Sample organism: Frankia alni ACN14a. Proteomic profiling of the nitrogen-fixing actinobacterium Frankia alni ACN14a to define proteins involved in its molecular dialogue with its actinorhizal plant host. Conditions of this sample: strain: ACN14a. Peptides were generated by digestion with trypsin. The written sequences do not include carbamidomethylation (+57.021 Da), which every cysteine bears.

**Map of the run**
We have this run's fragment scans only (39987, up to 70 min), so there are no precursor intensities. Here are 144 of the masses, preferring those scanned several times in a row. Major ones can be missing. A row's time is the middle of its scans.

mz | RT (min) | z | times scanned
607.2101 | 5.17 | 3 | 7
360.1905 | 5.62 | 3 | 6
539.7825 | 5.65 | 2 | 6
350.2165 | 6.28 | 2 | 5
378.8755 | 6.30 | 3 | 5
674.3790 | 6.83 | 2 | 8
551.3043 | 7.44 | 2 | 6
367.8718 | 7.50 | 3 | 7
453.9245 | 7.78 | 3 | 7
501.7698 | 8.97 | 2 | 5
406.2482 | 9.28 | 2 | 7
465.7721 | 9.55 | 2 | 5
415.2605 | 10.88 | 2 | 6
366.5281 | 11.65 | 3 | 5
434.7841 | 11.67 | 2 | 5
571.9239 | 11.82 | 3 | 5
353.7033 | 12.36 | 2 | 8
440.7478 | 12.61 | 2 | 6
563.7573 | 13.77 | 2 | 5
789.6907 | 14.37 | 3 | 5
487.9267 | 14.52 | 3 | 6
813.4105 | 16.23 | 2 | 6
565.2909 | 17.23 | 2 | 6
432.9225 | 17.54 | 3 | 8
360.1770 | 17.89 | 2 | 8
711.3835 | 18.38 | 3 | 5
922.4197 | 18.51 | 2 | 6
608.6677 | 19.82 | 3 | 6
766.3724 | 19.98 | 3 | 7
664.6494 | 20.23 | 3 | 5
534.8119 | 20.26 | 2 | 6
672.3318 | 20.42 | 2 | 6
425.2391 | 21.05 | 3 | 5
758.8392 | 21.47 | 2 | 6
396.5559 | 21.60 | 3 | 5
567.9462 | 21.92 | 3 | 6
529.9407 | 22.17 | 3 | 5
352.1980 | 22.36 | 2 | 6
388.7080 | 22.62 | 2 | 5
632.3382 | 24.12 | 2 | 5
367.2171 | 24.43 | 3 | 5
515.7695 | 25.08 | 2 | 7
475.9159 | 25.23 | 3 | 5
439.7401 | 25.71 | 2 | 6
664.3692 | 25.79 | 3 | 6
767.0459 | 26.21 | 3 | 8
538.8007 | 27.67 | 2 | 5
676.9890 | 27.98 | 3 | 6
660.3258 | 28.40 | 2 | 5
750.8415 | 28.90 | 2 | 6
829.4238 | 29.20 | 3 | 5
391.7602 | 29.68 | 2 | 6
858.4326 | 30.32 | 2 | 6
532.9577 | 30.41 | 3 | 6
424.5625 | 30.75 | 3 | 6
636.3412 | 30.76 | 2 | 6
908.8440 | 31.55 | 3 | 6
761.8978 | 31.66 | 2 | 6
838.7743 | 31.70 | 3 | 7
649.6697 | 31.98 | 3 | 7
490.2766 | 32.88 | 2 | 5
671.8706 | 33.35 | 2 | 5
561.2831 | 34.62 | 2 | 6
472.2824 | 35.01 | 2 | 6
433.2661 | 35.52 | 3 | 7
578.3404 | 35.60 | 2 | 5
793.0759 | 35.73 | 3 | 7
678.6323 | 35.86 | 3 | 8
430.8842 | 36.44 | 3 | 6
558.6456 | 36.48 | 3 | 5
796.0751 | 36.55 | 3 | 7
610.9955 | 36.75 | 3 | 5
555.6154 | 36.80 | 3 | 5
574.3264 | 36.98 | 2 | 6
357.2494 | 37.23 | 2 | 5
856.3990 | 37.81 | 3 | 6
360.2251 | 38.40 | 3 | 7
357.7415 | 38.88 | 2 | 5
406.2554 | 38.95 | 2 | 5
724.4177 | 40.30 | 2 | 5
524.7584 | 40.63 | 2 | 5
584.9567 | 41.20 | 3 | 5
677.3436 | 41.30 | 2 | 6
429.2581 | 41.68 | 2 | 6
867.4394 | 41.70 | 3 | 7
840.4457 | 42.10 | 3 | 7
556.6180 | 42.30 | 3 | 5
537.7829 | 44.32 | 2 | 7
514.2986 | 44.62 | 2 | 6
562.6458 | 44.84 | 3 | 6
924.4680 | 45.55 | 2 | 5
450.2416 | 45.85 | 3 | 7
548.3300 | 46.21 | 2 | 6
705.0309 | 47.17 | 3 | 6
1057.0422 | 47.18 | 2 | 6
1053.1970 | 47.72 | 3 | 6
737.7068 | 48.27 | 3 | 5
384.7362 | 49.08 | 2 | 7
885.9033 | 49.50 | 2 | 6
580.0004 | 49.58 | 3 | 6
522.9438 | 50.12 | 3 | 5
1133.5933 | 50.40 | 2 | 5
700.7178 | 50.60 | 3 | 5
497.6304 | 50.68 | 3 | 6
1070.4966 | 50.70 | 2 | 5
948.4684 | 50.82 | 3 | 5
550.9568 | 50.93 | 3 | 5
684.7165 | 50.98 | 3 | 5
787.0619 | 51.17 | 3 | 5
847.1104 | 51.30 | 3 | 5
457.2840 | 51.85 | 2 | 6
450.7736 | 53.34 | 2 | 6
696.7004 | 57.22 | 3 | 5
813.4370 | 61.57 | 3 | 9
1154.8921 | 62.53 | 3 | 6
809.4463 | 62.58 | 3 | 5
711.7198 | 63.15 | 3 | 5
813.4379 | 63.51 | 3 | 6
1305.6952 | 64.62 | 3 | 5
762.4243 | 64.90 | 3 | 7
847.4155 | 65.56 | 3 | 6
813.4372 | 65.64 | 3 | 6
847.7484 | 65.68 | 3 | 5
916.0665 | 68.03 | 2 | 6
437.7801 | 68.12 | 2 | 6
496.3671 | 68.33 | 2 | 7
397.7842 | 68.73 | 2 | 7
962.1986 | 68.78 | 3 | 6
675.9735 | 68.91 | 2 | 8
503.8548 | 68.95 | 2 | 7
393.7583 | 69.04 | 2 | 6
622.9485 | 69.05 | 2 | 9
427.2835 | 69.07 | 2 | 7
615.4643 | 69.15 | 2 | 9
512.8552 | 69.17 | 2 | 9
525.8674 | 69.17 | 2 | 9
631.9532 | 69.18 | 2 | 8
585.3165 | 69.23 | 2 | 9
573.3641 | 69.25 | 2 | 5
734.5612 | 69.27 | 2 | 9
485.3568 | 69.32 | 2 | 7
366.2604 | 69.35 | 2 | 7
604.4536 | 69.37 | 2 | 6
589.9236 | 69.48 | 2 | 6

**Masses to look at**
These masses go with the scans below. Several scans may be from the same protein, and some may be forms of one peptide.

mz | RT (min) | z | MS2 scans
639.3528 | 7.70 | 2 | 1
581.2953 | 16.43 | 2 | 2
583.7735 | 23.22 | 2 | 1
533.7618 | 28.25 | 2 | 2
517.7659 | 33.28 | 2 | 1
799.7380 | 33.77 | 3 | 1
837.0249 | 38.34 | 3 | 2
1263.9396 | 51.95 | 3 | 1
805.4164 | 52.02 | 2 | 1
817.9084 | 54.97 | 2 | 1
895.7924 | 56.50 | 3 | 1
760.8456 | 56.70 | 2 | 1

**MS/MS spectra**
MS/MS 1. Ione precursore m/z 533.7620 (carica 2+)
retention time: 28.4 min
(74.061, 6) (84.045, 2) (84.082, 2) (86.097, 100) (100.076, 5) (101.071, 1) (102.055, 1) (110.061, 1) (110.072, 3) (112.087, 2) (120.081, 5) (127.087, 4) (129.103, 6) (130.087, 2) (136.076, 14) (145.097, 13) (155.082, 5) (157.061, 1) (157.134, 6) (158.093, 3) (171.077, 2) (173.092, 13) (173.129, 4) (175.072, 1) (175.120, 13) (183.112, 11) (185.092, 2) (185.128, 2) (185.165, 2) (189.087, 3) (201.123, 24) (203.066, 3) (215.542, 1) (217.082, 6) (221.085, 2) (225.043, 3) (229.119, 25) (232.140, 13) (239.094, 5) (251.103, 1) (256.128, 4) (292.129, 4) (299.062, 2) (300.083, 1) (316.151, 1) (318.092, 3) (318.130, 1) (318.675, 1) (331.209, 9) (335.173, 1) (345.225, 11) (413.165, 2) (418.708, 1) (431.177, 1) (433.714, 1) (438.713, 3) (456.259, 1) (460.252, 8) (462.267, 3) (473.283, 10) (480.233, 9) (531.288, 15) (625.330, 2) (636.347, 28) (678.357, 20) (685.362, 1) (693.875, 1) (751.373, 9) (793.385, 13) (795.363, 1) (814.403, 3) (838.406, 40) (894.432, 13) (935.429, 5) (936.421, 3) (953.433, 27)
Potential peptides:
#1 IDSDYQIGR, probability 0.99
Source protein: ATP-dependent protease HslVU (ClpYQ), peptidase subunit (FRAAL4482, Q0RHA7)
Fragment matches: imm. Q-NH3 84.05 | imm. L/I 86.10 | imm. Q 101.07 | imm. R-NH3 112.09 | imm. Y 136.08 | y1-NH3+ 158.09 | DS-CO internal 175.07 | y1+ 175.12 | a2+ 201.12 | DS internal 203.07 | b2+ 229.12 | y2+ 232.14 | YQ internal 292.13 | DSD-H2O internal 300.08 | b3+ 316.15 | DSD internal 318.09 | y5++ 318.68 | y3+ 345.23 | b4-H2O+ 413.17 | b4+ 431.18 | y4-NH3+ 456.26 | y4+ 473.28 | y5+ 636.35 | y6+ 751.37 | y7+ 838.41 | y8-H2O+ 935.43 | y8+ 953.43

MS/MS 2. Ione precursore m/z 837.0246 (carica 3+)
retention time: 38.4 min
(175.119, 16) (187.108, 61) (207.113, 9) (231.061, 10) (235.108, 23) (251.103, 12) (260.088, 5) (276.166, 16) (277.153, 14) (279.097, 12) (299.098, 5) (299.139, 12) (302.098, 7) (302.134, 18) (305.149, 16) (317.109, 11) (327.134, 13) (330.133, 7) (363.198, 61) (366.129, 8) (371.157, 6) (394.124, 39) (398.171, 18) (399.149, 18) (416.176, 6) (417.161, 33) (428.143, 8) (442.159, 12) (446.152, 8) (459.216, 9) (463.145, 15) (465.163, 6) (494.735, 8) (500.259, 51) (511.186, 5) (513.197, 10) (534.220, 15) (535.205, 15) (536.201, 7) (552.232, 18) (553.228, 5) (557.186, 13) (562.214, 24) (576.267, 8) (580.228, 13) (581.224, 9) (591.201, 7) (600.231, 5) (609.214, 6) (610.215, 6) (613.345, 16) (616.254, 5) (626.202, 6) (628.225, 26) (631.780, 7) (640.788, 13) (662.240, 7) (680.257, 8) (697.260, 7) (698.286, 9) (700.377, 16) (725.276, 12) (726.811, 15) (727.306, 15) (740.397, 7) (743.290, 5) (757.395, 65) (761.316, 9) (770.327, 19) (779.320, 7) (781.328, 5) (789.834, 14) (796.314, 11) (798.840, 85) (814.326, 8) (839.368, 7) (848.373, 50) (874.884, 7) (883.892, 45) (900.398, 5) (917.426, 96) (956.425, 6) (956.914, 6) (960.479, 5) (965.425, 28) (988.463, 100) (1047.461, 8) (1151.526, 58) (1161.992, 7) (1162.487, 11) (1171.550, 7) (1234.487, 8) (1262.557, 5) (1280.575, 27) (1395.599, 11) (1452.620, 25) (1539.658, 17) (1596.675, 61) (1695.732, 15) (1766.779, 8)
Potential peptides:
#1 SVDDYYAVGSGDEYACGSLHSTR, probability 0.99
Source protein: ATP-dependent protease HslVU (ClpYQ), peptidase subunit (FRAAL4482, Q0RHA7)
Fragment matches: y1+ 175.12 | b2+ 187.11 | YA-CO internal 207.11 | DD internal 231.06 | YA internal 235.11 | DY-CO internal 251.10 | SGD internal 260.09 | y2+ 276.17 | DY internal 279.10 | YY-CO internal 299.14 | GDE internal 302.10 | b3+ 302.13 | GSGD internal 317.11 | YY internal 327.13 | y3+ 363.20 | DDY internal 394.12 | YYA internal 398.17 | b4-H2O+ 399.15 | b4+ 417.16 | DYY internal 442.16 | y8++ 459.22 | GDEY internal 465.16 | y9++ 494.74 | y4+ 500.26 | DYYA internal 513.20 | a5+ 552.23 | DDYY internal 557.19 | b5-H2O+ 562.21 | y10++ 576.27 | b5+ 580.23 | y5+ 613.35 | y11-H2O++ 631.78 | y11++ 640.79 | y6+ 700.38 | b6-H2O+ 725.28 | y13++ 726.81 | b6+ 743.29 | y7+ 757.40 | y14++ 770.33 | y15-H2O++ 789.83 | b7-H2O+ 796.31 | y15++ 798.84 | b7+ 814.33 | y16-H2O++ 839.37 | y16++ 848.37 | y17-H2O++ 874.88 | y17++ 883.89 | y8-NH3+ 900.40 | y8+ 917.43 | y18-H2O++ 956.43 | y18-NH3++ 956.91 | y18++ 965.43 | y9+ 988.46 | y10+ 1151.53 | y21++ 1161.99 | y21++ isotope 1162.49 | y11-H2O+ 1262.56 | y11+ 1280.58 | y12+ 1395.60 | y13+ 1452.62 | y14+ 1539.66 | y15+ 1596.68 | y16+ 1695.73 | y17+ 1766.78

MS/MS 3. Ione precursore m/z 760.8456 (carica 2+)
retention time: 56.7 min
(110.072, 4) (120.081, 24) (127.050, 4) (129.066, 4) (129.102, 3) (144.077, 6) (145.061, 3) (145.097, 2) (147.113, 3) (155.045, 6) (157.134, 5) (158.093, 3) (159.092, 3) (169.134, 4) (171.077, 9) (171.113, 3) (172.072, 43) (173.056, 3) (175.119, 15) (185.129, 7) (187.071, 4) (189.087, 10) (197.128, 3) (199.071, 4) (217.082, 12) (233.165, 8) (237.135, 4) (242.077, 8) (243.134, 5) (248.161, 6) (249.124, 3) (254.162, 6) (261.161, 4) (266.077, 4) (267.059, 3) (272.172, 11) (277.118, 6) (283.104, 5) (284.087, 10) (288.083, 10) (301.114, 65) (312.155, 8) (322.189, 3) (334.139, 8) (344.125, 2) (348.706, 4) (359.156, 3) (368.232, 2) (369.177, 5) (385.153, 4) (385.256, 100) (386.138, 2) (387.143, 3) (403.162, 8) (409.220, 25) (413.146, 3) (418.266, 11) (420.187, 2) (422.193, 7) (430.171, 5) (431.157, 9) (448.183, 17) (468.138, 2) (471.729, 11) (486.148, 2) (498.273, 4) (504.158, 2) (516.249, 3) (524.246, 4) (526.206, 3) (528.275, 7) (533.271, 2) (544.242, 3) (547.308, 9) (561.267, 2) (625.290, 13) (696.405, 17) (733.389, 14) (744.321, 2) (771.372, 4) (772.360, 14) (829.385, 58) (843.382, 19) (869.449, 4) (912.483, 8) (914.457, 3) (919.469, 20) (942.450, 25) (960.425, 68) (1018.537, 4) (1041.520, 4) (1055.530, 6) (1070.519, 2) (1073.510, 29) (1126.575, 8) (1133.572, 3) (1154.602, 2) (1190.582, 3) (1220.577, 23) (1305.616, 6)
Potential peptides:
#1 NGEFIMGFTDSFR, probability 0.99
Source protein: ATP-dependent protease HslVU (ClpYQ), peptidase subunit (FRAAL4482, Q0RHA7)
Fragment matches: imm. F 120.08 | a2+ 144.08 | b2-NH3+ 155.05 | y1-NH3+ 158.09 | b2+ 172.07 | y1+ 175.12 | GE internal 187.07 | FI-CO internal 233.17 | FT internal 249.12 | FI internal 261.16 | EF internal 277.12 | b3-H2O+ 283.10 | b3-NH3+ 284.09 | b3+ 301.11 | y2+ 322.19 | GEF internal 334.14 | y3+ 409.22 | a4+ 420.19 | b4-H2O+ 430.17 | b4-NH3+ 431.16 | b4+ 448.18 | y4+ 524.25 | a5+ 533.27 | b5-NH3+ 544.24 | b5+ 561.27 | y5+ 625.29 | y6+ 772.36 | y7+ 829.39 | y8+ 960.43 | y9+ 1073.51 | y10+ 1220.58
Looks chimeric with: TDDGDVWWEGLTK, charge 2, m/z 761.34; its peaks: y1+ 147.11 | b2+ 217.08 | y2+ 248.16 | y4+ 418.27 | b5+ 504.16 | y5+ 547.31 | y6+ 733.39 | y7+ 919.47 | y8+ 1018.54 | y10+ 1190.58 | y11+ 1305.62

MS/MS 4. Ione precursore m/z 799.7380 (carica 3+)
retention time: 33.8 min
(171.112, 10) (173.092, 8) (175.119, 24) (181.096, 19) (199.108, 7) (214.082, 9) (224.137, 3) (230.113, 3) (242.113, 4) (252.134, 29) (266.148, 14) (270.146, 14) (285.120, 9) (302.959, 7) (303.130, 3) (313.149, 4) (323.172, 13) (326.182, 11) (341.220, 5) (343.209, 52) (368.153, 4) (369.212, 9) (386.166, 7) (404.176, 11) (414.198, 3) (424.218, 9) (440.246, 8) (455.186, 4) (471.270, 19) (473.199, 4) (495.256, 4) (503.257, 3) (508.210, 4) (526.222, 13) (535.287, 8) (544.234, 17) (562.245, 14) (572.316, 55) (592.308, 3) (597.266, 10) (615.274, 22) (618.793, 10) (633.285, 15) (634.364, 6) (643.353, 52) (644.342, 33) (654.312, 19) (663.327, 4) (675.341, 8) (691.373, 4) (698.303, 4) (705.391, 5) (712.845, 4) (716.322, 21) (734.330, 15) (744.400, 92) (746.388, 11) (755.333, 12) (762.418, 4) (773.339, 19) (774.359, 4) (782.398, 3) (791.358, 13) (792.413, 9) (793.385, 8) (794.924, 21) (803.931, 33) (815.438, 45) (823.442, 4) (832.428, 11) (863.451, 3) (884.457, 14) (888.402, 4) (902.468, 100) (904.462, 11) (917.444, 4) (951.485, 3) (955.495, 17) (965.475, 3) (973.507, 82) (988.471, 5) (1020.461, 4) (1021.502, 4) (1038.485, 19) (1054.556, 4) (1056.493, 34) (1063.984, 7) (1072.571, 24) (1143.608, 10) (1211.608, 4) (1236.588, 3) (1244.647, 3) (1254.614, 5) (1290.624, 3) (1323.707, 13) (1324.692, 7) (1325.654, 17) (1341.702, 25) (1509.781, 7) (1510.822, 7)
Potential peptides:
#1 SGSATSAATGPPAPTAVASATATQPAR, probability 0.99
Source protein: RAMA domain-containing protein (FRAAL0261, Q0RU07)
Fragment matches: AV internal 171.11 | AT internal 173.09 | y1+ 175.12 | PT-H2O internal 181.10 | PT internal 199.11 | b3-H2O+ 214.08 | TQ internal 230.11 | GPP internal 252.13 | PPA internal 266.15 | APT internal 270.15 | b4-H2O+ 285.12 | b4+ 303.13 | GPPA internal 323.17 | y3-NH3+ 326.18 | y3+ 343.21 | PTAV internal 369.21 | b5-H2O+ 386.17 | b5+ 404.18 | y4+ 471.27 | b6-H2O+ 473.20 | PPAPTA internal 535.29 | b7-H2O+ 544.23 | b7+ 562.25 | y5+ 572.32 | b8-H2O+ 615.27 | b8+ 633.29 | y6+ 643.35 | b9-H2O+ 716.32 | b9+ 734.33 | y7+ 744.40 | y16-H2O++ 746.39 | b10-H2O+ 773.34 | b10+ 791.36 | y17-H2O++ 794.92 | y17++ 803.93 | y8+ 815.44 | y18-H2O++ 823.44 | y18++ 832.43 | y9-H2O+ 884.46 | b11+ 888.40 | y9+ 902.47 | y10-H2O+ 955.50 | y10+ 973.51 | b13-H2O+ 1038.49 | y11-H2O+ 1054.56 | b13+ 1056.49 | y11+ 1072.57 | y12+ 1143.61 | b15-H2O+ 1236.59 | y13+ 1244.65 | b15+ 1254.61 | y14-H2O+ 1323.71 | y14-NH3+ 1324.69 | b16+ 1325.65 | y14+ 1341.70 | y16+ 1509.78

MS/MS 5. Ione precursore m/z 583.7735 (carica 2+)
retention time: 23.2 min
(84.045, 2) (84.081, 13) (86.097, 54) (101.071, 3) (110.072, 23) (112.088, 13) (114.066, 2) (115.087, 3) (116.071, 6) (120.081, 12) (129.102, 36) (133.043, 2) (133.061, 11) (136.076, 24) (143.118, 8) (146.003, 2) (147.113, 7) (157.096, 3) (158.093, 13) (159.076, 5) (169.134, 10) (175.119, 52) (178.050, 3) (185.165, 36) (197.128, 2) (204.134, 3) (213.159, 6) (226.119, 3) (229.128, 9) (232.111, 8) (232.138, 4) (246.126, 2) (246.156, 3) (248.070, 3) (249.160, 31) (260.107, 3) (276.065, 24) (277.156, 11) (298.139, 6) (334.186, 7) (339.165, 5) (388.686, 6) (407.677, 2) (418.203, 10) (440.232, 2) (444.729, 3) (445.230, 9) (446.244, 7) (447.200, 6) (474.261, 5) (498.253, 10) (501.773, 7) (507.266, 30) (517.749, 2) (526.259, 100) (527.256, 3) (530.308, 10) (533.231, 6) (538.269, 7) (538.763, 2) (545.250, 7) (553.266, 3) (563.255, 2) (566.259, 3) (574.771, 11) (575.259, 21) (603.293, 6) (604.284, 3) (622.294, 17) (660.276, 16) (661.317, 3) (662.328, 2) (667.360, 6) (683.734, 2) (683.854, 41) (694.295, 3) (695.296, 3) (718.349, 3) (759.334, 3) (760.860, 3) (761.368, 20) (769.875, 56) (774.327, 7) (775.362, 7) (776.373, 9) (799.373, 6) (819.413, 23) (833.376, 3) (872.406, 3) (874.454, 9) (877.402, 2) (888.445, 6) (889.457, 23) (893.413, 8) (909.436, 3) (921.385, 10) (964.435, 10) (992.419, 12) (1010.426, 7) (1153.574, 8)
Potential peptides:
#1 DCLRDGGFAR, probability 0.99
Source protein: ATP-dependent protease HslVU (ClpYQ), peptidase subunit (FRAAL4482, Q0RHA7)
Fragment matches: imm. L/I 86.10 | imm. R-NH3 112.09 | imm. F 120.08 | imm. C(cam) 133.04 | y1-NH3+ 158.09 | y1+ 175.12 | y2-NH3+ 229.13 | y2+ 246.16 | a2+ 248.07 | b2+ 276.07 | y8++ 446.24 | y5+ 507.27 | y9-NH3++ 517.75 | y9++ 526.26 | b4+ 545.25 | parent-H2O++ 574.77 | parent-NH3++ 575.26 | y6-H2O+ 604.28 | y6+ 622.29 | b5+ 660.28 | y7-NH3+ 761.37 | b7+ 774.33 | y8-NH3+ 874.45 | b8+ 921.39 | a9+ 964.44 | b9+ 992.42

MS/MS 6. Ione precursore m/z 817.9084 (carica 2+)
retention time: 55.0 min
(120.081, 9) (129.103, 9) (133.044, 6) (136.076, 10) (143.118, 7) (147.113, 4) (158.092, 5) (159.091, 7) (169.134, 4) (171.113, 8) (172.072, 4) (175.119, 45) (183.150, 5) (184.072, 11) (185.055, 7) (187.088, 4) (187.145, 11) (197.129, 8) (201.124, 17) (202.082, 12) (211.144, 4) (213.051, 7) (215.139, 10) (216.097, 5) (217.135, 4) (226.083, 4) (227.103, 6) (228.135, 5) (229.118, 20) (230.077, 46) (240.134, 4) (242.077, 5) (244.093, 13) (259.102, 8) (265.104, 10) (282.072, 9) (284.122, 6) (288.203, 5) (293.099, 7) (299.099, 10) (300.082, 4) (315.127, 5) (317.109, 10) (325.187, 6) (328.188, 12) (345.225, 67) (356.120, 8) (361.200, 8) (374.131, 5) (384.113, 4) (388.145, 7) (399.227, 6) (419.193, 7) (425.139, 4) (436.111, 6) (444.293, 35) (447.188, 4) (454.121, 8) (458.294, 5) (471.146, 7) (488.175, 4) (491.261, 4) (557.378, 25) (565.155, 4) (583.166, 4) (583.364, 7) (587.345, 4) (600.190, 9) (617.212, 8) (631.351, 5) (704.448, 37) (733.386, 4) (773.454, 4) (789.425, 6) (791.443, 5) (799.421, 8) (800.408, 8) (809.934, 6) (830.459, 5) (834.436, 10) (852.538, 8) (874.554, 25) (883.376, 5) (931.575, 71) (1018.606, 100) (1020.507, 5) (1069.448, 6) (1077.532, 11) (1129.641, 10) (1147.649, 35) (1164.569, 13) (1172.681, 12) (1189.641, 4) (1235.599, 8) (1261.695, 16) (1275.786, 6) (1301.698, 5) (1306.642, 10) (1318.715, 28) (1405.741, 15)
Potential peptides:
#1 NDSGNESGGLFLVGIR, probability 0.99
Source protein: ATP-dependent protease HslVU (ClpYQ), peptidase subunit (FRAAL4482, Q0RHA7)
Fragment matches: imm. F 120.08 | GL-CO internal 143.12 | y1-NH3+ 158.09 | GL internal 171.11 | GN internal 172.07 | y1+ 175.12 | a2+ 202.08 | b2-NH3+ 213.05 | NE-CO internal 216.10 | NE-H2O internal 226.08 | GGL internal 228.14 | b2+ 230.08 | NE internal 244.09 | SGN internal 259.10 | y2+ 288.20 | b3-H2O+ 299.10 | b3-NH3+ 300.08 | b3+ 317.11 | y3+ 345.23 | b4-H2O+ 356.12 | b4+ 374.13 | SGNE internal 388.15 | y4+ 444.29 | b5-NH3+ 471.15 | b5+ 488.18 | y5+ 557.38 | b6-NH3+ 600.19 | b6+ 617.21 | y12++ 631.35 | y6+ 704.45 | y8+ 874.55 | y9+ 931.58 | y10+ 1018.61 | y11-H2O+ 1129.64 | y11+ 1147.65 | y12+ 1261.70 | y13-NH3+ 1301.70 | y13+ 1318.72 | y14+ 1405.74

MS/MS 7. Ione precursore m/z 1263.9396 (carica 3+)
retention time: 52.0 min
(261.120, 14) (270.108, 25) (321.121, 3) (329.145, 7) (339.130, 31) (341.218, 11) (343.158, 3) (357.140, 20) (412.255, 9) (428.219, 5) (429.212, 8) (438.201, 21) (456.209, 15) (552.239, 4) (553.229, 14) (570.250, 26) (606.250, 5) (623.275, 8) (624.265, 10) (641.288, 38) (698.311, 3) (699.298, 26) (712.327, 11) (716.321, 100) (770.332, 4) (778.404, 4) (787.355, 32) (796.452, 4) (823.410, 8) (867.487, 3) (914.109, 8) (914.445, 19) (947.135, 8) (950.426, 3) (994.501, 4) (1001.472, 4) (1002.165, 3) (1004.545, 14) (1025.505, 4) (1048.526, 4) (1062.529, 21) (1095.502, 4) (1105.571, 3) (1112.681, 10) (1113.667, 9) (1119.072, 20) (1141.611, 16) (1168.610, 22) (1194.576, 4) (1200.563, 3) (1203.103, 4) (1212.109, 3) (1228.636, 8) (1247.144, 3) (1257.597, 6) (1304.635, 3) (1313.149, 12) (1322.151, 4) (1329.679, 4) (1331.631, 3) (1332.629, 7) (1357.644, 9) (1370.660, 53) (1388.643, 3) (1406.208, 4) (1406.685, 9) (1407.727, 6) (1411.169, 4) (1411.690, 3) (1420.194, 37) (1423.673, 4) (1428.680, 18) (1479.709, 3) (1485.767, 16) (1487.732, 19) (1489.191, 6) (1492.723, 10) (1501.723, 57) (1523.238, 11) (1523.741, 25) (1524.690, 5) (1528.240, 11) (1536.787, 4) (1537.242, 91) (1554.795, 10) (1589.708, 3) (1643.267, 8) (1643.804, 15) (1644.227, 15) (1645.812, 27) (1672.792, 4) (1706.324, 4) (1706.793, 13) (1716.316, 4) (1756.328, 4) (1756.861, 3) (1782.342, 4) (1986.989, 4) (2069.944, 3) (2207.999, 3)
Potential peptides:
#1 VQLALEAAAHHSTGVCPPFHIVSSDDVYAPDGSVNAG at M+1, probability 0.99
Source protein: ATP-dependent protease HslVU (ClpYQ), peptidase subunit (FRAAL4482, Q0RHA7)
Fragment matches: y3+ 261.12 | PDG internal 270.11 | b3+ 341.22 | y4-NH3+ 343.16 | PDGS internal 357.14 | b4+ 412.26 | y5-H2O+ 429.21 | PDGSV internal 456.21 | PDGSVN internal 570.25 | y8-H2O+ 698.31 | y8-NH3+ 699.30 | y8+ 716.32 | y9-NH3+ 770.33 | y9+ 787.36 | b8+ 796.45 | b16++ 823.41 | b9+ 867.49 | y10+ 950.43 | b10+ 1004.55 | b20++ 1062.53 | b21++ 1119.07 | b11+ 1141.61 | b22++ 1168.61 | b23-H2O++ 1203.10 | b23++ 1212.11 | b12+ 1228.64 | b24-NH3++ 1247.14 | parent-H2O+++ 1257.60 | b25-NH3++ 1304.64 | b25++ 1313.15 | b13+ 1329.68 | b26++ 1370.66 | b27-H2O++ 1411.17 | b27-NH3++ 1411.69 | b27++ 1420.19 | b15+ 1485.77 | b28-H2O++ 1492.72 | b28++ 1501.72 | b29-H2O++ 1528.24 | b29++ 1537.24 | b31++ 1643.27 | b16+ 1645.81 | b33-H2O++ 1706.32 | b33-NH3++ 1706.79 | y34-NH3++ 1716.32 | b34-NH3++ 1756.33 | b19+ 1986.99

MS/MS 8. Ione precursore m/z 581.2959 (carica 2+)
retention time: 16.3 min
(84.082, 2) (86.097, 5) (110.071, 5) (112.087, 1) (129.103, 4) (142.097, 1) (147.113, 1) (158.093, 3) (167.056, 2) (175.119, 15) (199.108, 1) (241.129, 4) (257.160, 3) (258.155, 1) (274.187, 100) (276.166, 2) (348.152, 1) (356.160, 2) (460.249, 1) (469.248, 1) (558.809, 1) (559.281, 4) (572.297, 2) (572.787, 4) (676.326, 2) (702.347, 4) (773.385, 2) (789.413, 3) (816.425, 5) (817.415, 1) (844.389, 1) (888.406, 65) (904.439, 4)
Potential peptides:
#1 TRDLSEADVR, probability 0.99
Source protein: RAMA domain-containing protein (FRAAL0261, Q0RU07)
Fragment matches: imm. L/I 86.10 | imm. R-NH3 112.09 | y1-NH3+ 158.09 | y1+ 175.12 | b2-NH3+ 241.13 | y2-NH3+ 257.16 | b2+ 258.16 | y2+ 274.19 | b3-NH3+ 356.16 | y4+ 460.25 | b4-NH3+ 469.25 | parent-H2O++ 572.30 | parent-NH3++ 572.79 | y6+ 676.33 | b6+ 702.35 | b7+ 773.39 | y7+ 789.41 | b8+ 888.41 | y8+ 904.44

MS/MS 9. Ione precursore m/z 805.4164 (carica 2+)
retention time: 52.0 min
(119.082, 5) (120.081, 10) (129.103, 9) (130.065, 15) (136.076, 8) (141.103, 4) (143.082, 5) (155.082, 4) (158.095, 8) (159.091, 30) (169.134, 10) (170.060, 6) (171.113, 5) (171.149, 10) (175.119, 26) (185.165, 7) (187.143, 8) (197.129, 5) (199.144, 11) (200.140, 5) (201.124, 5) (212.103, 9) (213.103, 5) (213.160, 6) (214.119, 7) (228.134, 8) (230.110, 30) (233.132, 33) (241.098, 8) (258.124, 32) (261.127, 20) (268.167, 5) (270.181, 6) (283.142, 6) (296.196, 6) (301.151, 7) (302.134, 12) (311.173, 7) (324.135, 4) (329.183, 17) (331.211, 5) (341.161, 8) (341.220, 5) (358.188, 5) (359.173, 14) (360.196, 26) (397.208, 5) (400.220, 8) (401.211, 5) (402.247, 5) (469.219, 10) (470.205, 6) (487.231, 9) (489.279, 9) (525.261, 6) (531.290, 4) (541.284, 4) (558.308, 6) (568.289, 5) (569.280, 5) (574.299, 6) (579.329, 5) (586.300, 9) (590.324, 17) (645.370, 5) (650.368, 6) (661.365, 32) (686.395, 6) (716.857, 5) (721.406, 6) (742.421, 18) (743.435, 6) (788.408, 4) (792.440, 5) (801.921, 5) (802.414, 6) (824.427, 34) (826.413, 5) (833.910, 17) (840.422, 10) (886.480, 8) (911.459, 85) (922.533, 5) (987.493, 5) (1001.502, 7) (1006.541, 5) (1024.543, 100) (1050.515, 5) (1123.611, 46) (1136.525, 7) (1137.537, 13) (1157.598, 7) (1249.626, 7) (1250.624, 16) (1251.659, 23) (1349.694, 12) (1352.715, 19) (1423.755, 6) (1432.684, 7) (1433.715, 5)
Potential peptides:
#1 WATQVLSYATSAGVR, probability 0.99
Source protein: RAMA domain-containing protein (FRAAL0261, Q0RU07)
Fragment matches: imm. Y 136.08 | imm. W 159.09 | y1+ 175.12 | VL-CO internal 185.17 | QV-CO internal 200.14 | LS internal 201.12 | VL internal 213.16 | QV internal 228.13 | b2+ 258.12 | ATQ-H2O internal 283.14 | ATQ internal 301.15 | TQV-H2O internal 311.17 | TQV internal 329.18 | y3+ 331.21 | b3-H2O+ 341.16 | QVL internal 341.22 | b3+ 359.17 | ATQV internal 400.22 | y4+ 402.25 | b4-H2O+ 469.22 | b4-NH3+ 470.21 | b4+ 487.23 | y5+ 489.28 | a5+ 558.31 | b5-H2O+ 568.29 | b5+ 586.30 | y6+ 590.32 | y7+ 661.37 | y8+ 824.43 | y9+ 911.46 | y10-H2O+ 1006.54 | y10+ 1024.54 | y11+ 1123.61 | y12+ 1251.66 | y13+ 1352.72 | y14+ 1423.76

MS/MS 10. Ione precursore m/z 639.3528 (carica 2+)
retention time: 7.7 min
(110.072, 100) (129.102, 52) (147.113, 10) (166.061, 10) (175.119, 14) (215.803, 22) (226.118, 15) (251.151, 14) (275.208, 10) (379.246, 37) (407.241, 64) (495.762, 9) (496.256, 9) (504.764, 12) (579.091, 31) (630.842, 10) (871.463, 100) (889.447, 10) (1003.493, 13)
Potential peptides: unknown

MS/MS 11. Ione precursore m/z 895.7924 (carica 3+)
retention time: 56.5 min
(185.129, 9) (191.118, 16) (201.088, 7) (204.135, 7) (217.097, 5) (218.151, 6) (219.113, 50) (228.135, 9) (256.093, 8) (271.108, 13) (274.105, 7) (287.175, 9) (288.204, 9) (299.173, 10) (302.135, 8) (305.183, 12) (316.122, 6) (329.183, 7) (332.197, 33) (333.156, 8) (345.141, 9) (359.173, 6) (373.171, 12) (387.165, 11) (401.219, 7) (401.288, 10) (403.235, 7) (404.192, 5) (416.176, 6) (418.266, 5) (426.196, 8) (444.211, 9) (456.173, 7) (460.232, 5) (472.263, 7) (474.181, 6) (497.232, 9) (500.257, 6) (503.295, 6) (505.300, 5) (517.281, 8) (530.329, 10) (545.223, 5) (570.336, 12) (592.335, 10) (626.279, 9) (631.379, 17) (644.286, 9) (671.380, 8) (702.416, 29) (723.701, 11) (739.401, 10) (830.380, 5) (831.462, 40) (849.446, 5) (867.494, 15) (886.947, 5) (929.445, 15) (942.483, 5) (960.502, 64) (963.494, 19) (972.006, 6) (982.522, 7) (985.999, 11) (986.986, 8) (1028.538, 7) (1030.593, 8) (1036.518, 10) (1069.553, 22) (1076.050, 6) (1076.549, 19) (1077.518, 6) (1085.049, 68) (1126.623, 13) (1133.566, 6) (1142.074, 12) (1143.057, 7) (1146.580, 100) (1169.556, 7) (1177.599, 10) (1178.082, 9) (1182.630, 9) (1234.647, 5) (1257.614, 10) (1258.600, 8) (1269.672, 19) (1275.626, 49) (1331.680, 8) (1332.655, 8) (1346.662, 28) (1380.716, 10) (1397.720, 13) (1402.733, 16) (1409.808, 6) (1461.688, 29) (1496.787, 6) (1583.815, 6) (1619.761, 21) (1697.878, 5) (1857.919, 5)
Potential peptides:
#1 FALANPTLCNSVQSISDKFSSLTGK, probability 0.99
Source protein: Uncharacterized protein (FRAAL6473, Q0RBT7)
Fragment matches: a2+ 191.12 | y2+ 204.14 | b2+ 219.11 | y3-H2O+ 287.18 | LAN internal 299.17 | y3+ 305.18 | QSI internal 329.18 | b3+ 332.20 | b4+ 403.24 | y4+ 418.27 | b5-NH3+ 500.26 | y5+ 505.30 | b5+ 517.28 | y6+ 592.34 | y7+ 739.40 | y16++ 849.45 | y8+ 867.49 | y17++ 929.45 | y9+ 982.52 | y18++ 986.00 | y19++ 1036.52 | y10+ 1069.55 | y20-H2O++ 1076.05 | y20-NH3++ 1076.55 | y20++ 1085.05 | y21-NH3++ 1133.57 | y21++ 1142.07 | y22++ 1177.60 | y11+ 1182.63 | y12+ 1269.67 | y13-NH3+ 1380.72 | y13+ 1397.72 | y14+ 1496.79 | y15+ 1583.82 | y16+ 1697.88 | y17+ 1857.92

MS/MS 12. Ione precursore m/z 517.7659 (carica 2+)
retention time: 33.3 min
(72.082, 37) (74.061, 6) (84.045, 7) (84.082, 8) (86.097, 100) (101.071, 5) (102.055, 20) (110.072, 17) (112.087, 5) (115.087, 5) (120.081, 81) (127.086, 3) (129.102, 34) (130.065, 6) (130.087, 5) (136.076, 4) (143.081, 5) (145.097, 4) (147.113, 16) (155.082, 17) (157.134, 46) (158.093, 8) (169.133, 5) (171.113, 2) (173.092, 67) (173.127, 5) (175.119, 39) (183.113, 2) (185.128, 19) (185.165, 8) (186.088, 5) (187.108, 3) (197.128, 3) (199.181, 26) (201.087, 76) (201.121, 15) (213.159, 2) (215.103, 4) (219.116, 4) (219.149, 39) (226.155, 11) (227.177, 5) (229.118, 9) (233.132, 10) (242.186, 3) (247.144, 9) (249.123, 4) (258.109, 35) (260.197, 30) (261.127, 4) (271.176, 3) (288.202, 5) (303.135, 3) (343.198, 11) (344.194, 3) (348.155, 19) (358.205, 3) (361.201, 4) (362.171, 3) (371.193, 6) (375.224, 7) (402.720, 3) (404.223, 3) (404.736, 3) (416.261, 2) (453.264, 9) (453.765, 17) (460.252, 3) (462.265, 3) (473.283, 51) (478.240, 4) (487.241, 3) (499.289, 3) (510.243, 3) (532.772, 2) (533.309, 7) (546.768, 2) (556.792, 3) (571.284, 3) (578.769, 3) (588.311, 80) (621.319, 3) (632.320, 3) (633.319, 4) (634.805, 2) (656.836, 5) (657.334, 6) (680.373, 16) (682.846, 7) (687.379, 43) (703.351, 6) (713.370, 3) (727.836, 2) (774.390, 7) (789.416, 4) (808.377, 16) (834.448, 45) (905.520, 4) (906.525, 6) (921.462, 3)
Potential peptides:
#1 AEFVDGQLR, probability 0.99
Source protein: RAMA domain-containing protein (FRAAL0261, Q0RU07)
Fragment matches: imm. V 72.08 | imm. E-H2O 84.05 | imm. L/I 86.10 | imm. Q 101.07 | imm. E 102.06 | imm. R-NH3 112.09 | imm. F 120.08 | y1-NH3+ 158.09 | a2+ 173.09 | y1+ 175.12 | GQ internal 186.09 | VD-CO internal 187.11 | b2+ 201.09 | VD internal 215.10 | FV-CO internal 219.15 | FV internal 247.14 | y2-NH3+ 271.18 | y2+ 288.20 | y6++ 344.19 | b3+ 348.16 | FVD internal 362.17 | y3+ 416.26 | y4+ 473.28 | y5-NH3+ 571.28 | y5+ 588.31 | y6+ 687.38 | y7+ 834.45

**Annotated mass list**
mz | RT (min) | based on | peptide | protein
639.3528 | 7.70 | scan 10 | unknown | -
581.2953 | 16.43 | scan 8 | TRDLSEADVR | RAMA domain-containing protein (Q0RU07)
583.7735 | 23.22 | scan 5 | DCLRDGGFAR | ATP-dependent protease HslVU (ClpYQ), peptidase subunit (Q0RHA7)
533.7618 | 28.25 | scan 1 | IDSDYQIGR | ATP-dependent protease HslVU (ClpYQ), peptidase subunit (Q0RHA7)
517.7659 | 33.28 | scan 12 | AEFVDGQLR | RAMA domain-containing protein (Q0RU07)
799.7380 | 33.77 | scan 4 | SGSATSAATGPPAPTAVASATATQPAR | RAMA domain-containing protein (Q0RU07)
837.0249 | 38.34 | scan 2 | SVDDYYAVGSGDEYACGSLHSTR | ATP-dependent protease HslVU (ClpYQ), peptidase subunit (Q0RHA7)
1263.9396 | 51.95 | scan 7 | VQLALEAAAHHSTGVCPPFHIVSSDDVYAPDGSVNAG at M+1 | ATP-dependent protease HslVU (ClpYQ), peptidase subunit (Q0RHA7)
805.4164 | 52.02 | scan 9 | WATQVLSYATSAGVR | RAMA domain-containing protein (Q0RU07)
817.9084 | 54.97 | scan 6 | NDSGNESGGLFLVGIR | ATP-dependent protease HslVU (ClpYQ), peptidase subunit (Q0RHA7)
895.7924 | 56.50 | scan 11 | FALANPTLCNSVQSISDKFSSLTGK | Uncharacterized protein (Q0RBT7)
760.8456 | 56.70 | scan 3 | NGEFIMGFTDSFR | ATP-dependent protease HslVU (ClpYQ), peptidase subunit (Q0RHA7)

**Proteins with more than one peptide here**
- Scans 1, 2, 3, 5, 6 and 7: 6 peptides of ATP-dependent protease HslVU (ClpYQ), peptidase subunit (FRAAL4482, Q0RHA7). These scans cover residues 25-37, 70-95, 101-132 and 140-176 of its 176 residues.
- Scans 4, 8, 9 and 12: 4 peptides of RAMA domain-containing protein (FRAAL0261, Q0RU07). These scans cover residues 118-132, 193-201, 225-234 and 279-305 of its 417 residues.